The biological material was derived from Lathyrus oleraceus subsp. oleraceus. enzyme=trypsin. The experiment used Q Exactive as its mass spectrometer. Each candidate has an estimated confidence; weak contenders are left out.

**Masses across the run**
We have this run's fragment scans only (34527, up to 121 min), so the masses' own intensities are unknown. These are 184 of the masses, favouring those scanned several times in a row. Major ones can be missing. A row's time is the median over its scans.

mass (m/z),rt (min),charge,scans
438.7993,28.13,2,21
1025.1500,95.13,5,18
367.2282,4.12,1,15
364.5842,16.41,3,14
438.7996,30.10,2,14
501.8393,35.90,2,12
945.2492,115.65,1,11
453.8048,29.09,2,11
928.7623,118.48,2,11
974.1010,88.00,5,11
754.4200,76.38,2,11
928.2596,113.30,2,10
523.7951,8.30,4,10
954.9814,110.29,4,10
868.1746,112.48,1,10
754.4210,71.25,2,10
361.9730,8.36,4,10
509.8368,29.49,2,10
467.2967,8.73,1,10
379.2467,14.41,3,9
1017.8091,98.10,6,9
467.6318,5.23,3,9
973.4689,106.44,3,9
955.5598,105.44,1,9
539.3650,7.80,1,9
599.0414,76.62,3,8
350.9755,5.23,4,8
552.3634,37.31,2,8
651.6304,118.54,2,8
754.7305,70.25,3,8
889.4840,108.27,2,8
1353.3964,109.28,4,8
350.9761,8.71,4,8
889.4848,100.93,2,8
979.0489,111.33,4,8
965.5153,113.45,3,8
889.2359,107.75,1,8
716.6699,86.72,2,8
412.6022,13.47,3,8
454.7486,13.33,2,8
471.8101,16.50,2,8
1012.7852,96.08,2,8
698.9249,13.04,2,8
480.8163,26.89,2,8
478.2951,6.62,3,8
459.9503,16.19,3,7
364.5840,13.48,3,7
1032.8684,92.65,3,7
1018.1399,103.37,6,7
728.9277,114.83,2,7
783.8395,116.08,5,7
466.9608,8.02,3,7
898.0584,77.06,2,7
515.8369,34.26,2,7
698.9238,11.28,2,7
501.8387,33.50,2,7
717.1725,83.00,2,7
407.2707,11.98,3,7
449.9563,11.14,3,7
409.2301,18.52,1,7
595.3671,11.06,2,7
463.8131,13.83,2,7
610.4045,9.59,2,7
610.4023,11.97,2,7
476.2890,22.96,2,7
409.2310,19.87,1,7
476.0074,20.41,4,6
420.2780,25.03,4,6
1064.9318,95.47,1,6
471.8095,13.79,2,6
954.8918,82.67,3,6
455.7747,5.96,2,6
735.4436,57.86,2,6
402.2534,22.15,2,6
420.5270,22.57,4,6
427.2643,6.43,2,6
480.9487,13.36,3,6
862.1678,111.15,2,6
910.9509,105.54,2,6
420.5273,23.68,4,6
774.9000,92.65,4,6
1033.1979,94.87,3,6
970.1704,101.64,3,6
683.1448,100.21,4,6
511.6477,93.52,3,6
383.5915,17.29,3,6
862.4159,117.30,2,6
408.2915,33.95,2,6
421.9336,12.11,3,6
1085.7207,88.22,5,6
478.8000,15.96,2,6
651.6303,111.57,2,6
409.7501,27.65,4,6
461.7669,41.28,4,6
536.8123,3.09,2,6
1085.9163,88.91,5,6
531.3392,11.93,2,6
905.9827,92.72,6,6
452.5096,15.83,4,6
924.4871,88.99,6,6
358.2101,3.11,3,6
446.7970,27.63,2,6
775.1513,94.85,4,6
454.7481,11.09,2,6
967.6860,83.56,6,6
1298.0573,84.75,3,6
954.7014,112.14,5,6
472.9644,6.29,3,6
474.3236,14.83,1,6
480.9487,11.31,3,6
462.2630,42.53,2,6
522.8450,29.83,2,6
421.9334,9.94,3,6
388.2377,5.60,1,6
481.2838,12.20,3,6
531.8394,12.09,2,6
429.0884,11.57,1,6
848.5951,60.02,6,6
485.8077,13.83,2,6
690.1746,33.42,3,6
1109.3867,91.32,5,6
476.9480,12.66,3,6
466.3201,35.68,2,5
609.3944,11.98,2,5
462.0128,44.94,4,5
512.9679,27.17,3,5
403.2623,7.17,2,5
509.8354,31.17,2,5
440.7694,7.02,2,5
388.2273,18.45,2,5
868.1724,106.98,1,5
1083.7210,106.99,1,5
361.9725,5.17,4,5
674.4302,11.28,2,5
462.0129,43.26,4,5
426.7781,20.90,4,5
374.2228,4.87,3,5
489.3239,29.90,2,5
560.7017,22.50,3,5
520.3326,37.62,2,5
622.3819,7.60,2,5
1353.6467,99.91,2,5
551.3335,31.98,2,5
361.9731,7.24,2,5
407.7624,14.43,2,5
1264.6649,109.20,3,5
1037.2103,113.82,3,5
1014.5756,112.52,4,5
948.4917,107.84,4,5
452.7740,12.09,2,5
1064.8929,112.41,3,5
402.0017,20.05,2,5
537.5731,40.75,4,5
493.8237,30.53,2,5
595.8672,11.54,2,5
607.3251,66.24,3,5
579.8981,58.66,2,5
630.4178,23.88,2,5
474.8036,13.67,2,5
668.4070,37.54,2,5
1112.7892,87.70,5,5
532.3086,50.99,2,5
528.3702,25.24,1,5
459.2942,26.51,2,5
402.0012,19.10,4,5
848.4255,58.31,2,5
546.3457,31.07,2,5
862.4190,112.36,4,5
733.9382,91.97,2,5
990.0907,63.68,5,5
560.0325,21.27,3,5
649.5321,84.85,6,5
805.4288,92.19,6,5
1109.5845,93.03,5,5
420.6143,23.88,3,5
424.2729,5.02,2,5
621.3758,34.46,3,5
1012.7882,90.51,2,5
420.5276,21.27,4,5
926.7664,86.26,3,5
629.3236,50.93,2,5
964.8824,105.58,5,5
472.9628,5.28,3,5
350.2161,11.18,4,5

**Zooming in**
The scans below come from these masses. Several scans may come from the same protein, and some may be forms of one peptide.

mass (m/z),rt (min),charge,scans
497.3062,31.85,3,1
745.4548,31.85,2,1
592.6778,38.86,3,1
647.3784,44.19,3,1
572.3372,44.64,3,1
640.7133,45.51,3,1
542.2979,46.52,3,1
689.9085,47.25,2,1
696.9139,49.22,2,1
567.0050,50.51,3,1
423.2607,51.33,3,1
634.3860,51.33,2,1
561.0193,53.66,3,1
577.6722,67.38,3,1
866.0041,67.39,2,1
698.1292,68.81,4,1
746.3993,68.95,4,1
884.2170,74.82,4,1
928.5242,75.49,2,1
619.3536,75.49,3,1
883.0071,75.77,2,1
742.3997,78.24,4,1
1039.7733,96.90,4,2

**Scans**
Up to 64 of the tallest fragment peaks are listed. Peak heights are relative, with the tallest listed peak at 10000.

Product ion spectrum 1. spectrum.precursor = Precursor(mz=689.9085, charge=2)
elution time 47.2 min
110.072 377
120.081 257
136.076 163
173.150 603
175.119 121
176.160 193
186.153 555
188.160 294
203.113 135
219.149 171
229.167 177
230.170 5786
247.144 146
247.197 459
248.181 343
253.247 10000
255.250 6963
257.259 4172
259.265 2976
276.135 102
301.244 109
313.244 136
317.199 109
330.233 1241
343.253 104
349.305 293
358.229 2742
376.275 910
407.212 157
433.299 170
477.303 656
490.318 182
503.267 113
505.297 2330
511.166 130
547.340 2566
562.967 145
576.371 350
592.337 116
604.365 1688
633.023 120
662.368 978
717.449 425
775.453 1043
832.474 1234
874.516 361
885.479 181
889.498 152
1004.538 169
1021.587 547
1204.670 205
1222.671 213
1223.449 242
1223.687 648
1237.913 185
Candidates:
- (tmt)-QFVIDGNK(tmt): 99%
Labelled peaks: 230.170 -> tag ion, 358.229 -> b1, 547.340 -> y3, 505.297 -> b2, 604.365 -> b3, 330.233 -> a1, 832.474 -> b5, 775.453 -> y5, 662.368 -> y4, 376.275 -> y1, 477.303 -> a2, 1021.587 -> y7, 717.449 -> b4, 874.516 -> y6, 576.371 -> a3, 120.081 -> Imm-F, 490.318 -> y2, 889.498 -> b6

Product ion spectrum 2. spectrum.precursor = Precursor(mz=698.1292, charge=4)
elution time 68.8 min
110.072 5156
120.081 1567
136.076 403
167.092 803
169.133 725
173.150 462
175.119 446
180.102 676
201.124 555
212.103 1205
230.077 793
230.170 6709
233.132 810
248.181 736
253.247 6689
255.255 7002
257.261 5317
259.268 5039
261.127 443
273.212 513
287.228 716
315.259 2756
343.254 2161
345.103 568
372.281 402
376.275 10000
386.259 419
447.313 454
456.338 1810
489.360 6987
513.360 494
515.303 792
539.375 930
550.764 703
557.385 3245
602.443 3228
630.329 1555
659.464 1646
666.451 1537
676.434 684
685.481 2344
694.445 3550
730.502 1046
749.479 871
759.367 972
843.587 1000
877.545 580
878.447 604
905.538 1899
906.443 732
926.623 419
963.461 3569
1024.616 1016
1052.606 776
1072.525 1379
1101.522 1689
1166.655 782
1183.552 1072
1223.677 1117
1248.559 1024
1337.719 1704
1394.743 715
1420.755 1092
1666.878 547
Candidates: none found

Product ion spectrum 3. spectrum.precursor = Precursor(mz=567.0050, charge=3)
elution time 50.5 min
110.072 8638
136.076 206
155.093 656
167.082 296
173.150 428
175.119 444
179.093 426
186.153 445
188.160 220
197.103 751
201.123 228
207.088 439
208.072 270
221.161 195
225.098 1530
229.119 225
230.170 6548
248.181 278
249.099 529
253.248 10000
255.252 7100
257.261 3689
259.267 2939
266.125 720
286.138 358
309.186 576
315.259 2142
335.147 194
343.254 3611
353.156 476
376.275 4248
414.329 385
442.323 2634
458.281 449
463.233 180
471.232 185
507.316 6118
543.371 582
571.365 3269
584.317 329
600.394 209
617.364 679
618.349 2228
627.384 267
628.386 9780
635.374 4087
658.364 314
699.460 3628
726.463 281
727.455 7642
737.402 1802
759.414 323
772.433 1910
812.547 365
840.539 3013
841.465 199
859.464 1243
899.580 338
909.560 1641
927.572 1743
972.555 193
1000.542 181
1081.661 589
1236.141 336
Candidates:
- (tmt)-IVEGVLSHQMK(tmt): 99%
Labelled peaks: 628.386 -> b4, 110.072 -> Imm-H, 727.455 -> b5, 230.170 -> tag ion, 507.316 -> y2, 376.275 -> y1, 635.374 -> y3, 699.460 -> a5, 343.254 -> b1, 571.365 -> b3, 840.539 -> b6, 442.323 -> b2, 618.349 -> y3-NH3, 315.259 -> a1, 772.433 -> y4, 927.572 -> b7, 909.560 -> b7-H2O, 225.098 -> SH internal, 859.464 -> y5, 197.103 -> SH-CO internal, 266.125 -> HQ internal, 617.364 -> y3-H2O, 543.371 -> a3, 353.156 -> SHQ internal, 207.088 -> SH-H2O internal, 414.329 -> a2, 812.547 -> a6, 286.138 -> VEG internal, 899.580 -> a7, 201.123 -> LS internal, 229.119 -> VE internal, 600.394 -> a4, 335.147 -> SHQ-H2O internal, 972.555 -> y6

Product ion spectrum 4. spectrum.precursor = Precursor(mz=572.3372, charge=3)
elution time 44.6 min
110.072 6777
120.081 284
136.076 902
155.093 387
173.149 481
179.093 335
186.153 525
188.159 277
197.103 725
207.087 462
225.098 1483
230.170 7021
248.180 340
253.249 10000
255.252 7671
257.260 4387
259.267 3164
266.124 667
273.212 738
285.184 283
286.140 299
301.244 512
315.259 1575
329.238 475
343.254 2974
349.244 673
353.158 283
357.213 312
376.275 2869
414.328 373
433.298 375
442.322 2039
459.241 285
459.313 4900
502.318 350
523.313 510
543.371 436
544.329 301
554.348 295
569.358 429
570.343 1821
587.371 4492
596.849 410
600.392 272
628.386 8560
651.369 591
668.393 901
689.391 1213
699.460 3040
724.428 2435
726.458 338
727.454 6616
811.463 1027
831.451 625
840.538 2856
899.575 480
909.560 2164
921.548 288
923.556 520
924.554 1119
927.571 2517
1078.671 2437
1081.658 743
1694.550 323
Compared with scan 3, the neutral mass is about 16.00 Da heavier. Recurring here: that scan's b1, b2, b4, b5, b6, b7 and y1. Shifted by that mass: that scan's y2 to 523.313, y3 to 651.369.
Candidates:
- (tmt)-IVEGVLSHQM(ox)K(tmt): 99%
Labelled peaks: 628.386 -> b4, 230.170 -> tag ion, 110.072 -> Imm-H, 727.454 -> b5, 459.313 -> y2-CH4SO, 587.371 -> y3-CH4SO, 699.460 -> a5, 343.254 -> b1, 376.275 -> y1, 840.538 -> b6, 927.571 -> b7, 724.428 -> y4-CH4SO, 909.560 -> b7-H2O, 442.322 -> b2, 315.259 -> a1, 811.463 -> y5-CH4SO, 651.369 -> y3, 523.313 -> y2, 899.575 -> a7, 543.371 -> a3, 596.849 -> b9²⁺, 414.328 -> a2, 357.213 -> GVLS internal, 286.140 -> VEG internal, 353.158 -> SHQ internal, 600.392 -> a4

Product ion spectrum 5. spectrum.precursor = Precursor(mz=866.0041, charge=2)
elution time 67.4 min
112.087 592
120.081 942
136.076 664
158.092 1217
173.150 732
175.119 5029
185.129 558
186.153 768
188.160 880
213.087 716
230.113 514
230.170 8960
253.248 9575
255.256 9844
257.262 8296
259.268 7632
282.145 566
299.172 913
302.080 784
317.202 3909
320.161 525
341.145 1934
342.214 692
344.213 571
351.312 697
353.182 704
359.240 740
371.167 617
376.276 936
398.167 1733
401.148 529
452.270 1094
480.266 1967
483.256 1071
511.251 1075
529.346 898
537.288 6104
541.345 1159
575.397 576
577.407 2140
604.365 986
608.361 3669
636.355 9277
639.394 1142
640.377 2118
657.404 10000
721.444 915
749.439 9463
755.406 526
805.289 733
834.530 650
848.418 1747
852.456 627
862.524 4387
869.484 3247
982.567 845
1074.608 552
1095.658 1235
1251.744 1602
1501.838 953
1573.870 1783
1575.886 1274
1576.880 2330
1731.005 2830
Candidates:
- (tmt)-SYGVLIPDQGIALR: 99%
Labelled peaks: 657.404 -> y6, 749.439 -> b5, 636.355 -> b4, 230.170 -> tag ion, 537.288 -> b3, 175.119 -> y1, 862.524 -> b6, 317.202 -> b1, 608.361 -> a4, 869.484 -> y8, 1731.005 -> parent, 640.377 -> y6-NH3, 480.266 -> b2, 341.145 -> PDQ internal, 398.167 -> PDQG internal, 1251.744 -> y12, 1095.658 -> y10, 158.092 -> y1-NH3, 452.270 -> a2, 511.251 -> PDQGI internal, 721.444 -> a5, 299.172 -> QGI internal, 529.346 -> y5, 982.567 -> y9, 359.240 -> y3, 213.087 -> PD internal, 342.214 -> y3-NH3, 136.076 -> Imm-Y, 834.530 -> a6, 852.456 -> y8-NH3, 112.087 -> Imm-R-NH3, 185.129 -> IA internal, 1074.608 -> b8, 755.406 -> y7-NH3, 320.161 -> YGV internal

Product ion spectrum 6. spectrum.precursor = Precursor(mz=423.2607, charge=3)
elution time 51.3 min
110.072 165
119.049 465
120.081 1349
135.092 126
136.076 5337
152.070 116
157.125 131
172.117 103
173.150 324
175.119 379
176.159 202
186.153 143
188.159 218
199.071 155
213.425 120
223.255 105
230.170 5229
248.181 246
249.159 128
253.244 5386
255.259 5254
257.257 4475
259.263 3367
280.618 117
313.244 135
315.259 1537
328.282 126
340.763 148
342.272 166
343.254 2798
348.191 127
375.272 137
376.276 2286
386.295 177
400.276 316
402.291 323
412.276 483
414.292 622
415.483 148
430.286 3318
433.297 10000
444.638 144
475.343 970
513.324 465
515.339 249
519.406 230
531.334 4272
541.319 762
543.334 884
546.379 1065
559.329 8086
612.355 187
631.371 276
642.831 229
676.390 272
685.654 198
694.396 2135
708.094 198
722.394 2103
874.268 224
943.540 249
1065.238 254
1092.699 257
Candidates:
- (tmt)-LSEYIGK(tmt): 98%
Labelled peaks: 433.297 -> y2, 559.329 -> b3, 136.076 -> Imm-Y, 230.170 -> tag ion, 531.334 -> a3, 430.286 -> b2, 343.254 -> b1, 376.276 -> y1, 694.396 -> a4, 722.394 -> b4, 315.259 -> a1, 546.379 -> y3, 541.319 -> b3-H2O, 412.276 -> b2-H2O, 402.291 -> a2

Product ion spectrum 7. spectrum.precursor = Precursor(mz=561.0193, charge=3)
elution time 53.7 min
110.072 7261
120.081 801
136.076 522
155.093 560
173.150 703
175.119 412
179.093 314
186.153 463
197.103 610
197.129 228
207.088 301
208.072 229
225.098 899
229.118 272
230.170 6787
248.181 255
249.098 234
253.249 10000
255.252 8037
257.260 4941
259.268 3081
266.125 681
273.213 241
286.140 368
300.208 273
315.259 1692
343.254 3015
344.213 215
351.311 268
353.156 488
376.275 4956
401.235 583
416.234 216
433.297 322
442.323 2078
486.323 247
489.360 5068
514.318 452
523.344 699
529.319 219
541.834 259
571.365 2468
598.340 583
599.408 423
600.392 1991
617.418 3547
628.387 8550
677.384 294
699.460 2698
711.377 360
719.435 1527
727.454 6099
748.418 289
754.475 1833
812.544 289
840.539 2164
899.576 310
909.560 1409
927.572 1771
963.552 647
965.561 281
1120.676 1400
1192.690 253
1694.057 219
Candidates:
- (tmt)-IVEGVLSHQLK(tmt): 99%
Labelled peaks: 628.387 -> b4, 110.072 -> Imm-H, 230.170 -> tag ion, 727.454 -> b5, 489.360 -> y2, 376.275 -> y1, 617.418 -> y3, 343.254 -> b1, 699.460 -> a5, 571.365 -> b3, 840.539 -> b6, 442.323 -> b2, 600.392 -> y3-NH3, 754.475 -> y4, 927.572 -> b7, 315.259 -> a1, 909.560 -> b7-H2O, 225.098 -> SH internal, 266.125 -> HQ internal, 197.103 -> SH-CO internal, 353.156 -> SHQ internal, 599.408 -> y3-H2O, 286.140 -> VEG internal, 899.576 -> a7, 207.088 -> SH-H2O internal, 812.544 -> a6, 229.118 -> VE internal, 1192.690 -> b9

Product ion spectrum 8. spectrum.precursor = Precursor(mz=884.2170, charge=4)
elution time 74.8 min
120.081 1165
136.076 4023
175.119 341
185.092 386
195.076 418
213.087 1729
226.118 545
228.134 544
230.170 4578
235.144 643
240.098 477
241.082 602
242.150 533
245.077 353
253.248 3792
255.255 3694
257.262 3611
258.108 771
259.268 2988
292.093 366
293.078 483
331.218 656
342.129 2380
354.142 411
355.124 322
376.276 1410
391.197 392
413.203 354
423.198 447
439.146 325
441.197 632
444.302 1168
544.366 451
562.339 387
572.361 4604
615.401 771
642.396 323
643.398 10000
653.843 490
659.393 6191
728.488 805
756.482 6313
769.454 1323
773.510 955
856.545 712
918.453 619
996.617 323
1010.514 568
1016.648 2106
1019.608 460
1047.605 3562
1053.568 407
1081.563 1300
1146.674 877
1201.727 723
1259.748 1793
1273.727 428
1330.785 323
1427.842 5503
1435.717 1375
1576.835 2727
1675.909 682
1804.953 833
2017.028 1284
Candidates:
- [+229.1629]-TLQALQYVQENPDEVC[+45.9877]PAGWK[+229.1629]PGEK[+229.1629]: 90%
Labelled peaks: 643.398 -> b4, 756.482 -> b5, 659.393 -> y4, 1427.842 -> y9, 572.361 -> b3, 230.170 -> tag ion, 136.076 -> Imm-Y, 1047.605 -> b7, 1576.835 -> y10, 342.129 -> PDE internal, 1016.648 -> y5, 1259.748 -> y7, 213.087 -> PD internal, 376.276 -> y1, 769.454 -> PAGWK[+229.1629] internal, 2017.028 -> y14, 444.302 -> b2, 1146.674 -> b8, 1804.953 -> y12, 728.488 -> a5, 615.401 -> a4, 258.108 -> QE internal, 1675.909 -> y11, 331.218 -> b1, 441.197 -> PDEV internal, 226.118 -> PAG internal, 228.134 -> VQ internal, 242.150 -> LQ internal, 240.098 -> QE-H2O internal, 1019.608 -> a7, 544.366 -> a3, 391.197 -> QYV internal, 562.339 -> y3, 185.092 -> PD-CO internal, 245.077 -> DE internal, 1330.785 -> y8

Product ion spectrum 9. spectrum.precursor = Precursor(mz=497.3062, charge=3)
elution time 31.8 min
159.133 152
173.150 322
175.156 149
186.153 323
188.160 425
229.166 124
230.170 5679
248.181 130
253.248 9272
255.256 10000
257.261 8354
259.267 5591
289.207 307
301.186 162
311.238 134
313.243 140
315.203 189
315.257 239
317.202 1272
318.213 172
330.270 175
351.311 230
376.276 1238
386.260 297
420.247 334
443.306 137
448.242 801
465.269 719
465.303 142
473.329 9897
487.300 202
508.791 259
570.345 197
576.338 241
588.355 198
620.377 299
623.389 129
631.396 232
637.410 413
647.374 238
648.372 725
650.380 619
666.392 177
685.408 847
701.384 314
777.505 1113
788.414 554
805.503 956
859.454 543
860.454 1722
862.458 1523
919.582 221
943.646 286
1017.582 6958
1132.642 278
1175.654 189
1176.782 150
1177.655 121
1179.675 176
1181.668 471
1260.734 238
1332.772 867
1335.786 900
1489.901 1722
Candidates:
- (tmt)-SMK(tmt)PDPK(tmt): 99%
Labelled peaks: 473.329 -> y2, 1017.582 -> b5, 230.170 -> tag ion, 1489.901 -> parent, 317.202 -> b1, 376.276 -> y1, 777.505 -> a3, 805.503 -> b3, 685.408 -> y4, 448.242 -> b2, 420.247 -> a2, 701.384 -> MK(tmt)PD internal, 289.207 -> a1, 588.355 -> y3, 570.345 -> y3-H2O

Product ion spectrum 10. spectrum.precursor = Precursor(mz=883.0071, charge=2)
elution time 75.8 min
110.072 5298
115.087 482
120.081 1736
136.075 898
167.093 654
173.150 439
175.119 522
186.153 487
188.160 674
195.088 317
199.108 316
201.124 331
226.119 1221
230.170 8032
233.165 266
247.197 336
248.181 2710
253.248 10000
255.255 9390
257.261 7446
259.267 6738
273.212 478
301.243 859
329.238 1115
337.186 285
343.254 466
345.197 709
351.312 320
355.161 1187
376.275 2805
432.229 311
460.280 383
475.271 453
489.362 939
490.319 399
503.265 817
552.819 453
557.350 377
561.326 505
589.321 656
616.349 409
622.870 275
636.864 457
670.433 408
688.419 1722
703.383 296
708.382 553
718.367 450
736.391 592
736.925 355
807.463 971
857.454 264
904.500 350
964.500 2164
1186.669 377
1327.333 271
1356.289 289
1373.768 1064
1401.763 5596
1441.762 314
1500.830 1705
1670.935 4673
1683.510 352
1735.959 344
Candidates:
- (tmt)-VMEFLDIPTNK(tmt): 80%
Labelled peaks: 230.170 -> tag ion, 376.275 -> y1, 964.500 -> b6, 120.081 -> Imm-F, 688.419 -> y4, 329.238 -> b1, 301.243 -> a1, 589.321 -> b3, 736.391 -> b4, 561.326 -> a3, 490.319 -> y2, 460.280 -> b2

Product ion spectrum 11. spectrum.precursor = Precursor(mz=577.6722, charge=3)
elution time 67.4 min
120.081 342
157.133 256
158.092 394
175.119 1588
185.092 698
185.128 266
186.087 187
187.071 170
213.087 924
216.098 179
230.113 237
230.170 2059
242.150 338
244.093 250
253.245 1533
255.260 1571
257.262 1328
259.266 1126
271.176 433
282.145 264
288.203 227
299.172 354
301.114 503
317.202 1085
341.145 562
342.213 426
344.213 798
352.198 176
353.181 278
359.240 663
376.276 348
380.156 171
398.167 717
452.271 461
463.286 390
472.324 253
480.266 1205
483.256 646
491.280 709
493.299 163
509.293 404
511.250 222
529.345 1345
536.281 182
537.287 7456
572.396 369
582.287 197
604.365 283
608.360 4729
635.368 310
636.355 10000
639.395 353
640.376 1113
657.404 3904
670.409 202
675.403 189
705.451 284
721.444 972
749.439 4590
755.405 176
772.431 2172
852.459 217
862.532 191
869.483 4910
The same neutral mass as scan 5, at another charge and at about the same time. Shared peaks include scan 5's b3, b4, b5, y1, y3, y5, y6 and y8.
Candidates:
- (tmt)-SYGVLIPDQGIALR: 99%
Labelled peaks: 636.355 -> b4, 537.287 -> b3, 869.483 -> y8, 608.360 -> a4, 749.439 -> b5, 657.404 -> y6, 772.431 -> y7, 230.170 -> tag ion, 175.119 -> y1, 529.345 -> y5, 480.266 -> b2, 640.376 -> y6-NH3, 317.202 -> b1, 721.444 -> a5, 213.087 -> PD internal, 398.167 -> PDQG internal, 185.092 -> PD-CO internal, 359.240 -> y3, 341.145 -> PDQ internal, 301.114 -> DQG internal, 452.271 -> a2, 271.176 -> y2-NH3, 342.213 -> y3-NH3, 509.293 -> a3, 158.092 -> y1-NH3, 299.172 -> QGI internal, 242.150 -> GIA internal, 185.128 -> IA internal, 157.133 -> IA-CO internal, 472.324 -> y4, 244.093 -> DQ internal, 288.203 -> y2, 511.250 -> PDQGI internal, 852.459 -> y8-NH3, 582.287 -> PDQGIA internal, 186.087 -> QG internal, 216.098 -> DQ-CO internal, 755.405 -> y7-NH3

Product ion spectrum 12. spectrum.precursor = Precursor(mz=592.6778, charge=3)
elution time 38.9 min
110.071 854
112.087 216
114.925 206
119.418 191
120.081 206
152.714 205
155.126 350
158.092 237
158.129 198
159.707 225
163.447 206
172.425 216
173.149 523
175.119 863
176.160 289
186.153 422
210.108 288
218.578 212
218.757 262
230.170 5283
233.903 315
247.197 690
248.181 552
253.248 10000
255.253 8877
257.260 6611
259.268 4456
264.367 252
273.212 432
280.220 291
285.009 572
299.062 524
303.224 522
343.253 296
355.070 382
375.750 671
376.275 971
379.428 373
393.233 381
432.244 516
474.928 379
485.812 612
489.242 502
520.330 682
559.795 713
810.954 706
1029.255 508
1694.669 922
Candidates: no peptide assigned

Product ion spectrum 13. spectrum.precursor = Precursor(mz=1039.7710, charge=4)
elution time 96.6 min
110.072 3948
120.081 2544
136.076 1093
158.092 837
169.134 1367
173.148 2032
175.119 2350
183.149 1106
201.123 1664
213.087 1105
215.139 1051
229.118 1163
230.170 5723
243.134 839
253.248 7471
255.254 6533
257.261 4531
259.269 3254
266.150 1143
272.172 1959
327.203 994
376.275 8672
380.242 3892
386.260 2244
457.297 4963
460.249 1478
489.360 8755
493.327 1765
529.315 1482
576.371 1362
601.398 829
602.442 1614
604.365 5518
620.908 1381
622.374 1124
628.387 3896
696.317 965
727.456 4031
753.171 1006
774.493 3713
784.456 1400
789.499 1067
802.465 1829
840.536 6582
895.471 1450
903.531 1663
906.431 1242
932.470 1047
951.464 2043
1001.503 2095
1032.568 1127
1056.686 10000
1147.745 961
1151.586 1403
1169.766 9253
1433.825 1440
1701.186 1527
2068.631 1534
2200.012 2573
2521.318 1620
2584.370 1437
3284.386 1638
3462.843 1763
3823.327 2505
Candidates:
- [+229.1629]-GVAFPTC[+45.9877]ISVNNTVC[+45.9877]HFSPLASDETVLEEGDILK[+229.1629]: 90%
Labelled peaks: 489.360 -> y2, 376.275 -> y1, 230.170 -> tag ion, 604.365 -> b4, 457.297 -> b3, 110.072 -> Imm-H, 774.493 -> y5, 120.081 -> Imm-F, 386.260 -> b2, 951.464 -> b7, 802.465 -> b6, 903.531 -> y6, 602.442 -> y3, 1151.586 -> b9, 784.456 -> b6-H2O, 576.371 -> a4, 1032.568 -> y7

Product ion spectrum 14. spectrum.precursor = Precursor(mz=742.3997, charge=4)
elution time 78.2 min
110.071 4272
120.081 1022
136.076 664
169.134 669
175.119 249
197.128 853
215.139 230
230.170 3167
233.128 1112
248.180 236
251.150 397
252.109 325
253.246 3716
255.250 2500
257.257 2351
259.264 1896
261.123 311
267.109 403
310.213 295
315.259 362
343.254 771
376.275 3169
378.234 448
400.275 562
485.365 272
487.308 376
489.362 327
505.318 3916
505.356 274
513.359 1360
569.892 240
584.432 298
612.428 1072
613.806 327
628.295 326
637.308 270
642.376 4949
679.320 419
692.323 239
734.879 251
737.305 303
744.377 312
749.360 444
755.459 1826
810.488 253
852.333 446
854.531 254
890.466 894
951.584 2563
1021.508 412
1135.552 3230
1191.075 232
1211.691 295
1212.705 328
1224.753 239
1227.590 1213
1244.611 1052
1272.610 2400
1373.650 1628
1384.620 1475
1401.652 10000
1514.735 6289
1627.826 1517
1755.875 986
Candidates:
- [+229.1629]-LGLVEC[+45.9877]MNHELLQPYPVLHEK[+229.1629]: 90%
Labelled peaks: 1401.652 -> b10, 1514.735 -> b11, 642.376 -> y3, 110.071 -> Imm-H, 505.318 -> y2, 1135.552 -> b8, 376.275 -> y1, 230.170 -> tag ion, 951.584 -> y6, 1272.610 -> b9, 755.459 -> y4, 1373.650 -> a10, 1627.826 -> b12, 1384.620 -> b10-NH3, 513.359 -> b3, 233.128 -> PY-CO internal, 612.428 -> b4, 1244.611 -> a9, 1755.875 -> b13, 890.466 -> b6, 197.128 -> PV internal, 343.254 -> b1, 169.134 -> PV-CO internal, 136.076 -> Imm-Y, 400.275 -> b2, 378.234 -> y4²⁺, 749.360 -> b11-NH3²⁺, 1021.508 -> b7, 267.109 -> HE internal, 251.150 -> LH internal, 487.308 -> y2-H2O, 315.259 -> a1, 1212.705 -> y8 M+1, 628.295 -> b9-NH3²⁺, 252.109 -> NH internal, 261.123 -> PY internal, 584.432 -> a4, 1211.691 -> y8, 310.213 -> PVL internal, 485.365 -> a3, 854.531 -> y5, 692.323 -> b10-H2O²⁺

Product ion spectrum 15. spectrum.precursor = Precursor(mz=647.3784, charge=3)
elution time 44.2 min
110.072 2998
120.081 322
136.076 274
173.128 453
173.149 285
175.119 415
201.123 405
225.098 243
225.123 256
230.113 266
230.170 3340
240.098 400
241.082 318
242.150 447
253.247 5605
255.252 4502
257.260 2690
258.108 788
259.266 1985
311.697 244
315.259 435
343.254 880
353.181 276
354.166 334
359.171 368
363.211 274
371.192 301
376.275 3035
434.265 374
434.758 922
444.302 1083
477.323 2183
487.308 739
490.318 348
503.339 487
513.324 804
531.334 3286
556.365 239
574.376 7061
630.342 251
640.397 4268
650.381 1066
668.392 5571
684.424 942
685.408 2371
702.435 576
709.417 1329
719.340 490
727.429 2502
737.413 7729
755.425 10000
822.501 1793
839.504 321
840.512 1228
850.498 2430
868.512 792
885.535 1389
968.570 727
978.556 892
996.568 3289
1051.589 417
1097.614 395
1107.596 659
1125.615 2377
Candidates:
- (tmt)-ITSHSLQEIQPTK(tmt): 99%
Labelled peaks: 755.425 -> b5, 737.413 -> b5-H2O, 574.376 -> y3, 668.392 -> b4, 640.397 -> a4, 230.170 -> tag ion, 996.568 -> b7, 531.334 -> b3, 376.275 -> y1, 110.072 -> Imm-H, 727.429 -> a5, 850.498 -> b6-H2O, 1125.615 -> b8, 685.408 -> y4-NH3, 477.323 -> y2, 840.512 -> a6, 444.302 -> b2, 650.381 -> b4-H2O, 684.424 -> y4-H2O, 434.758 -> b6²⁺, 978.556 -> b7-H2O, 343.254 -> b1, 513.324 -> b3-H2O, 868.512 -> b6, 258.108 -> QE internal, 968.570 -> a7, 1107.596 -> b8-H2O, 702.435 -> y4, 503.339 -> a3, 173.128 -> SL-CO internal, 242.150 -> LQ internal, 315.259 -> a1, 201.123 -> SL internal, 240.098 -> QE-H2O internal, 1097.614 -> a8, 371.192 -> LQE internal, 353.181 -> LQE-H2O internal, 230.113 -> QE-CO internal, 225.098 -> SH internal, 556.365 -> y3-H2O

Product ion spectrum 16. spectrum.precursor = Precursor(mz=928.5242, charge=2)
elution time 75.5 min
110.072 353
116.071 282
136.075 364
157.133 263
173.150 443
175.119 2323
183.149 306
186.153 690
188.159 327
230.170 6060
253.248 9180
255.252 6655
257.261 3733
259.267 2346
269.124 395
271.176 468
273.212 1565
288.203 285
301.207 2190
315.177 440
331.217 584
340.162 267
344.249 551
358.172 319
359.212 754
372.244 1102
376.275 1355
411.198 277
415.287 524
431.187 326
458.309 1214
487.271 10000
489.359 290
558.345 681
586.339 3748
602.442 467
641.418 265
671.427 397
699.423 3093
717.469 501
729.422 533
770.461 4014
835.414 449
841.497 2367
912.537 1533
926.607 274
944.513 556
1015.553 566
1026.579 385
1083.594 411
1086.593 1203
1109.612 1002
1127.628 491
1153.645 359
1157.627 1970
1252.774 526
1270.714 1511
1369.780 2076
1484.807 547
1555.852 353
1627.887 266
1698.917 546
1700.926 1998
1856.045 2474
Candidates:
- (tmt)-AADVIAAANTAAEVALR: 99%
Labelled peaks: 487.271 -> b3, 230.170 -> tag ion, 770.461 -> b6, 586.339 -> b4, 699.423 -> b5, 1856.045 -> parent, 841.497 -> b7, 175.119 -> y1, 301.207 -> b1, 1369.780 -> y14, 1157.627 -> y12, 273.212 -> a1, 912.537 -> b8, 1270.714 -> y13, 458.309 -> y4, 1086.593 -> y11, 372.244 -> b2, 1109.612 -> b10-H2O, 558.345 -> a4, 1015.553 -> y10, 944.513 -> y9, 344.249 -> a2, 1484.807 -> y15, 729.422 -> y7, 1127.628 -> b10, 271.176 -> y2-NH3, 671.427 -> a5, 1026.579 -> b9, 1555.852 -> y16, 358.172 -> AANT internal, 288.203 -> y2

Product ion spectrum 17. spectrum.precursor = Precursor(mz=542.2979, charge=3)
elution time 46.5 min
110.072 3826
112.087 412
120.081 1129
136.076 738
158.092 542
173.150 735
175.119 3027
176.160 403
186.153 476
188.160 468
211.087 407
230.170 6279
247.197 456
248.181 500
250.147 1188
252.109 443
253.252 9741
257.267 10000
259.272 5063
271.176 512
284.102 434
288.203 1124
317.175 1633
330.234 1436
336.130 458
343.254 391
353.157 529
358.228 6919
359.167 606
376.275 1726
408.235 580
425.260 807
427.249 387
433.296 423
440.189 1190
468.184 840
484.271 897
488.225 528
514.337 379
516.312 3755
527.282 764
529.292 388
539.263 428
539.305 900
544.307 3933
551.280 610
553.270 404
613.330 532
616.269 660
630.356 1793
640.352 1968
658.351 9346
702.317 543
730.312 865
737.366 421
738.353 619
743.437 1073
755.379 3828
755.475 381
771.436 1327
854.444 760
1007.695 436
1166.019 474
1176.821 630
Candidates:
- (tmt)-QWNLVDTNHLR: 99%
Labelled peaks: 658.351 -> b3, 358.228 -> b1, 230.170 -> tag ion, 544.307 -> b2, 755.379 -> y6, 110.072 -> Imm-H, 516.312 -> a2, 175.119 -> y1, 640.352 -> y5, 630.356 -> a3, 330.234 -> a1, 771.436 -> b4, 288.203 -> y2, 743.437 -> a4, 539.305 -> y4, 484.271 -> y8²⁺, 468.184 -> DTNH internal, 425.260 -> y3, 527.282 -> b2-NH3, 854.444 -> y7, 738.353 -> y6-NH3, 408.235 -> y3-NH3, 158.092 -> y1-NH3, 353.157 -> TNH internal, 271.176 -> y2-NH3, 252.109 -> NH internal, 737.366 -> y6-H2O, 112.087 -> Imm-R-NH3

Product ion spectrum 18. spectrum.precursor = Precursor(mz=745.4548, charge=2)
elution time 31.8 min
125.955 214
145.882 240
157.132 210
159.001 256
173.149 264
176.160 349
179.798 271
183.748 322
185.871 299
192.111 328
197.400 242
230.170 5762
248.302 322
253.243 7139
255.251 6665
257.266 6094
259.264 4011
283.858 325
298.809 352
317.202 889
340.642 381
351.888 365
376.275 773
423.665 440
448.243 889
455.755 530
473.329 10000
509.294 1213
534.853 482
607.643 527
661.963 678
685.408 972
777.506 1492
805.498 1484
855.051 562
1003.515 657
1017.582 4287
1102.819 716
The same neutral mass as scan 9, at another charge and at about the same time. Recurring here: scan 9's b1, b2, b3, b5, y1, y2 and y4.
Candidates:
- (tmt)-SMK(tmt)PDPK(tmt): 95%
Labelled peaks: 473.329 -> y2, 230.170 -> tag ion, 1017.582 -> b5, 777.506 -> a3, 805.498 -> b3, 509.294 -> b5²⁺, 685.408 -> y4, 317.202 -> b1, 448.243 -> b2, 376.275 -> y1

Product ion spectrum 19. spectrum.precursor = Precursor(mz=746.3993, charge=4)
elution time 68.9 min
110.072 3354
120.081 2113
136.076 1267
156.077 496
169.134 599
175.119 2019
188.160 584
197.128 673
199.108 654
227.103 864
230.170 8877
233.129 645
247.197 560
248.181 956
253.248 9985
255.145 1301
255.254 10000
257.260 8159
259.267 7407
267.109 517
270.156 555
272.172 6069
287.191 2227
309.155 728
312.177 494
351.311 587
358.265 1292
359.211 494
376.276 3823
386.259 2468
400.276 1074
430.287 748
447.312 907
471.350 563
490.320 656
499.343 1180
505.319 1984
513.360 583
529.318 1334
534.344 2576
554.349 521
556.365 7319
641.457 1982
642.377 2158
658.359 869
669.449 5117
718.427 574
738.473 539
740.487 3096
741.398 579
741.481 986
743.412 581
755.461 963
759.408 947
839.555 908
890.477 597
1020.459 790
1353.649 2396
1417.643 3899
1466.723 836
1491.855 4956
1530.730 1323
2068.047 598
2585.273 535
Relative to scan 14, the neutral mass is about 16.00 Da heavier. Recurring here: scan 14's b2, b3, y1, y2, y3 and y4. Moved by the same mass: scan 14's b10 to 1417.643, b11 to 1530.730.
Candidates:
- [+229.1629]-LGLVEC[+45.9877]M[+15.9949]NHELLQPYPVLHEK[+229.1629]: 90%
Labelled peaks: 230.170 -> tag ion, 1417.643 -> b10, 376.276 -> y1, 110.072 -> Imm-H, 1353.649 -> b10-CH4SO, 642.377 -> y3, 505.319 -> y2, 1530.730 -> b11, 358.265 -> y1-H2O, 136.076 -> Imm-Y, 400.276 -> b2, 755.461 -> y4, 513.360 -> b3

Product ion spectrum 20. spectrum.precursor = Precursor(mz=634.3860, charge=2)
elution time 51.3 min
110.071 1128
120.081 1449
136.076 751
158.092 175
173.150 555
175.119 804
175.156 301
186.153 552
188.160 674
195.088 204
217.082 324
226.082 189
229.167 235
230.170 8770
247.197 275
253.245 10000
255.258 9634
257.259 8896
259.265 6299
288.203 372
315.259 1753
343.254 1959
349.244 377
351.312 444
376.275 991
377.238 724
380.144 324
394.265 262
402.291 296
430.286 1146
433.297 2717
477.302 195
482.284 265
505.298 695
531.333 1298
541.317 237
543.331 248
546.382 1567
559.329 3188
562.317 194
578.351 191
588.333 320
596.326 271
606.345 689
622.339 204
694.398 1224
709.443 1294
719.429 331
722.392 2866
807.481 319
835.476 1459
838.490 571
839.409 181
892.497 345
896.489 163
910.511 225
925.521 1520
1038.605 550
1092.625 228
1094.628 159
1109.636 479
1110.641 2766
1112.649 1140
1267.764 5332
The same neutral mass as scan 6, in a different charge state and at about the same time. The peaks in common include that scan's b1, b2, b3, b4, y1, y2 and y3.
Candidates:
- (tmt)-LSEYIGK(tmt): 99%
Labelled peaks: 230.170 -> tag ion, 1267.764 -> parent, 559.329 -> b3, 722.392 -> b4, 433.297 -> y2, 343.254 -> b1, 315.259 -> a1, 546.382 -> y3, 925.521 -> y6, 835.476 -> b5, 531.333 -> a3, 709.443 -> y4, 694.398 -> a4, 430.286 -> b2, 376.275 -> y1, 136.076 -> Imm-Y, 838.490 -> y5, 892.497 -> b6, 380.144 -> SEY internal, 807.481 -> a5, 402.291 -> a2, 541.317 -> b3-H2O

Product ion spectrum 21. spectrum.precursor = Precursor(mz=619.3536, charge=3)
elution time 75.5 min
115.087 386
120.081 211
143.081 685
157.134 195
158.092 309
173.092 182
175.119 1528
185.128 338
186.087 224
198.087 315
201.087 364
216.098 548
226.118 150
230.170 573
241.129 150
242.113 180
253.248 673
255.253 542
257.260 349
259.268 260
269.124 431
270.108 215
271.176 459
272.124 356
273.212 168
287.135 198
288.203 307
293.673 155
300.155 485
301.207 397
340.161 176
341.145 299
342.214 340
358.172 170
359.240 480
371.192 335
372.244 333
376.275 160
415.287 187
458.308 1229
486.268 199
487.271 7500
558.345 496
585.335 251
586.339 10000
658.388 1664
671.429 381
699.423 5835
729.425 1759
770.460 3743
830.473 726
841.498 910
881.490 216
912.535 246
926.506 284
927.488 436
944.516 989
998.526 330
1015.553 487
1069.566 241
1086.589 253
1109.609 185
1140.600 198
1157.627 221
The same neutral mass as scan 16, in a different charge state and at about the same time. The peaks in common include scan 16's y1, y2, y4, y7, y9, y10, y11 and y12.
Candidates:
- (tmt)-AADVIAAANTAAEVALR: 99%
Labelled peaks: 586.339 -> b4, 487.271 -> b3, 699.423 -> b5, 770.460 -> b6, 729.425 -> y7, 658.388 -> y6, 175.119 -> y1, 458.308 -> y4, 944.516 -> y9, 841.498 -> b7, 830.473 -> y8, 143.081 -> AA internal, 230.170 -> tag ion, 216.098 -> NT internal, 558.345 -> a4, 1015.553 -> y10, 300.155 -> AEV internal, 359.240 -> y3, 271.176 -> y2-NH3, 927.488 -> y9-NH3, 269.124 -> ANT-H2O internal, 301.207 -> b1, 115.087 -> AA-CO internal, 671.429 -> a5, 201.087 -> AE internal, 272.124 -> AAE internal, 342.214 -> y3-NH3, 185.128 -> IA internal, 371.192 -> AAEV internal, 372.244 -> b2, 998.526 -> y10-NH3, 198.087 -> NT-H2O internal, 158.092 -> y1-NH3, 288.203 -> y2, 926.506 -> y9-H2O, 1086.589 -> y11, 912.535 -> b8, 1069.566 -> y11-NH3, 186.087 -> AN internal, 1157.627 -> y12, 287.135 -> ANT internal, 1140.600 -> y12-NH3, 157.134 -> IA-CO internal, 1109.609 -> b10-H2O, 173.092 -> TA internal, 358.172 -> AANT internal, 273.212 -> a1

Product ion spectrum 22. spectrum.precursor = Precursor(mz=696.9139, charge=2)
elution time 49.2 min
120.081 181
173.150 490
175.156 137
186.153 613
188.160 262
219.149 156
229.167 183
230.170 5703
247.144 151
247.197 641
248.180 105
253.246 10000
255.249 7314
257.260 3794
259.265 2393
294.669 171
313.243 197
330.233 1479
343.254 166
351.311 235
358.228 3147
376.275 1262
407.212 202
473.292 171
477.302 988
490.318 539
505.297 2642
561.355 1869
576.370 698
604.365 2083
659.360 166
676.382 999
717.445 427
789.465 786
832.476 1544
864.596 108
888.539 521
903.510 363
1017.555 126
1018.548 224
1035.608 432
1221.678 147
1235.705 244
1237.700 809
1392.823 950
Candidates:
- (tmt)-QFVIDANK(tmt): 99%
Labelled peaks: 230.170 -> tag ion, 358.228 -> b1, 505.297 -> b2, 604.365 -> b3, 561.355 -> y3, 832.476 -> b5, 330.233 -> a1, 376.275 -> y1, 676.382 -> y4, 477.302 -> a2, 1392.823 -> parent, 789.465 -> y5, 576.370 -> a3, 490.318 -> y2, 888.539 -> y6, 1035.608 -> y7, 717.445 -> b4, 903.510 -> b6, 120.081 -> Imm-F, 473.292 -> y2-NH3, 659.360 -> y4-NH3, 1017.555 -> b7

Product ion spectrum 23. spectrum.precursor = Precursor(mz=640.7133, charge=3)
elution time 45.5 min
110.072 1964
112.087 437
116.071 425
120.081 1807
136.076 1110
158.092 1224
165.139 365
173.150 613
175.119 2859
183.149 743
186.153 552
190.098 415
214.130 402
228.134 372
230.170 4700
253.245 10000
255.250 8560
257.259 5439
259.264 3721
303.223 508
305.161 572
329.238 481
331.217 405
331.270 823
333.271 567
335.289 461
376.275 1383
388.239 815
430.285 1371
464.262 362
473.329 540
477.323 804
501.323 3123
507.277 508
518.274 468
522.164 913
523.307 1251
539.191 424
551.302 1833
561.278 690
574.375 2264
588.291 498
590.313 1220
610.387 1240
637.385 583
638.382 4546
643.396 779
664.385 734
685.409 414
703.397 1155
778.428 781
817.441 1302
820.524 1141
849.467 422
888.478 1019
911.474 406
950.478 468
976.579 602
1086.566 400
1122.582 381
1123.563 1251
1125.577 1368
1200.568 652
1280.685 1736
Candidates:
- (tmt)-VTAHPLQELQPTK(tmt): 90%
Labelled peaks: 230.170 -> tag ion, 638.382 -> b4, 501.323 -> b3, 574.375 -> y3, 110.072 -> Imm-H, 376.275 -> y1, 430.285 -> b2, 610.387 -> a4, 477.323 -> y2, 976.579 -> b7, 473.329 -> a3, 329.238 -> b1, 685.409 -> y4-NH3

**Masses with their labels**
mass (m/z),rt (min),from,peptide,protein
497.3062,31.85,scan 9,(tmt)-SMK(tmt)PDPK(tmt),thioredoxin-dependent peroxiredoxin (A0A9D4XUG1)
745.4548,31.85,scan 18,(tmt)-SMK(tmt)PDPK(tmt),thioredoxin-dependent peroxiredoxin (A0A9D4XUG1)
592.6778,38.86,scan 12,unknown,-
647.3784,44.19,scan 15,(tmt)-ITSHSLQEIQPTK(tmt),ERBB-3 BINDING PROTEIN 1 (A0A9D4X406)
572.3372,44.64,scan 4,(tmt)-IVEGVLSHQM(ox)K(tmt),ERBB-3 BINDING PROTEIN 1 (A0A9D4X406)
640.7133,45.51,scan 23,(tmt)-VTAHPLQELQPTK(tmt),a variant or close relative of ERBB-3 BINDING PROTEIN 1 (A0A9D4X406)
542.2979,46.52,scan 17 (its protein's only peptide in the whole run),(tmt)-QWNLVDTNHLR,"1,4-alpha-glucan-branching enzyme 1, chloroplastic/amyloplastic (A0A9D4WIV8) (rests on one peptide)"
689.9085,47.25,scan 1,(tmt)-QFVIDGNK(tmt),a variant or close relative of ERBB-3 BINDING PROTEIN 1 (A0A9D4X406)
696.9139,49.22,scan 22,(tmt)-QFVIDANK(tmt),ERBB-3 BINDING PROTEIN 1 (A0A9D4X406)
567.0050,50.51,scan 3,(tmt)-IVEGVLSHQMK(tmt),ERBB-3 BINDING PROTEIN 1 (A0A9D4X406)
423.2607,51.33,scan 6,(tmt)-LSEYIGK(tmt),thioredoxin-dependent peroxiredoxin (A0A9D4XUG1)
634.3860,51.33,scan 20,(tmt)-LSEYIGK(tmt),thioredoxin-dependent peroxiredoxin (A0A9D4XUG1)
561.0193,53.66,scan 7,(tmt)-IVEGVLSHQLK(tmt),a variant or close relative of ERBB-3 BINDING PROTEIN 1 (A0A9D4X406)
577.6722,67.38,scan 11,(tmt)-SYGVLIPDQGIALR,thioredoxin-dependent peroxiredoxin (A0A9D4XUG1)
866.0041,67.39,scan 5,(tmt)-SYGVLIPDQGIALR,thioredoxin-dependent peroxiredoxin (A0A9D4XUG1)
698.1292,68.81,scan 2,unknown,-
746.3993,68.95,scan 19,[+229.1629]-LGLVEC[+45.9877]M[+15.9949]NHELLQPYPVLHEK[+229.1629],ERBB-3 BINDING PROTEIN 1 (A0A9D4X406)
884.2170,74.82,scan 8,[+229.1629]-TLQALQYVQENPDEVC[+45.9877]PAGWK[+229.1629]PGEK[+229.1629],thioredoxin-dependent peroxiredoxin (A0A9D4XUG1)
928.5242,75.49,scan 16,(tmt)-AADVIAAANTAAEVALR,ERBB-3 BINDING PROTEIN 1 (A0A9D4X406)
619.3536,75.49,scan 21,(tmt)-AADVIAAANTAAEVALR,ERBB-3 BINDING PROTEIN 1 (A0A9D4X406)
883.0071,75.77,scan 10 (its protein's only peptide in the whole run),(tmt)-VMEFLDIPTNK(tmt) (uncertain),"Vacuolar protein sorting-associated protein 35 (A0A9D5B7Q8), if the peptide is right (rests on one peptide)"
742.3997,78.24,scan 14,[+229.1629]-LGLVEC[+45.9877]MNHELLQPYPVLHEK[+229.1629],ERBB-3 BINDING PROTEIN 1 (A0A9D4X406)
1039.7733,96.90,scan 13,[+229.1629]-GVAFPTC[+45.9877]ISVNNTVC[+45.9877]HFSPLASDETVLEEGDILK[+229.1629],ERBB-3 BINDING PROTEIN 1 (A0A9D4X406)

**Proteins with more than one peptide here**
- Scans 1, 3, 4, 7, 13, 14, 15, 16, 19, 21, 22 and 23: 9 peptides of ERBB-3 BINDING PROTEIN 1 (KIW84_056729, A0A9D4X406) or of its close relatives.
- Scans 5, 6, 8, 9, 11, 18 and 20: 4 peptides of thioredoxin-dependent peroxiredoxin (KIW84_031243, A0A9D4XUG1). These scans cover residues 95-101, 180-193 and 224-255 of its 264 residues.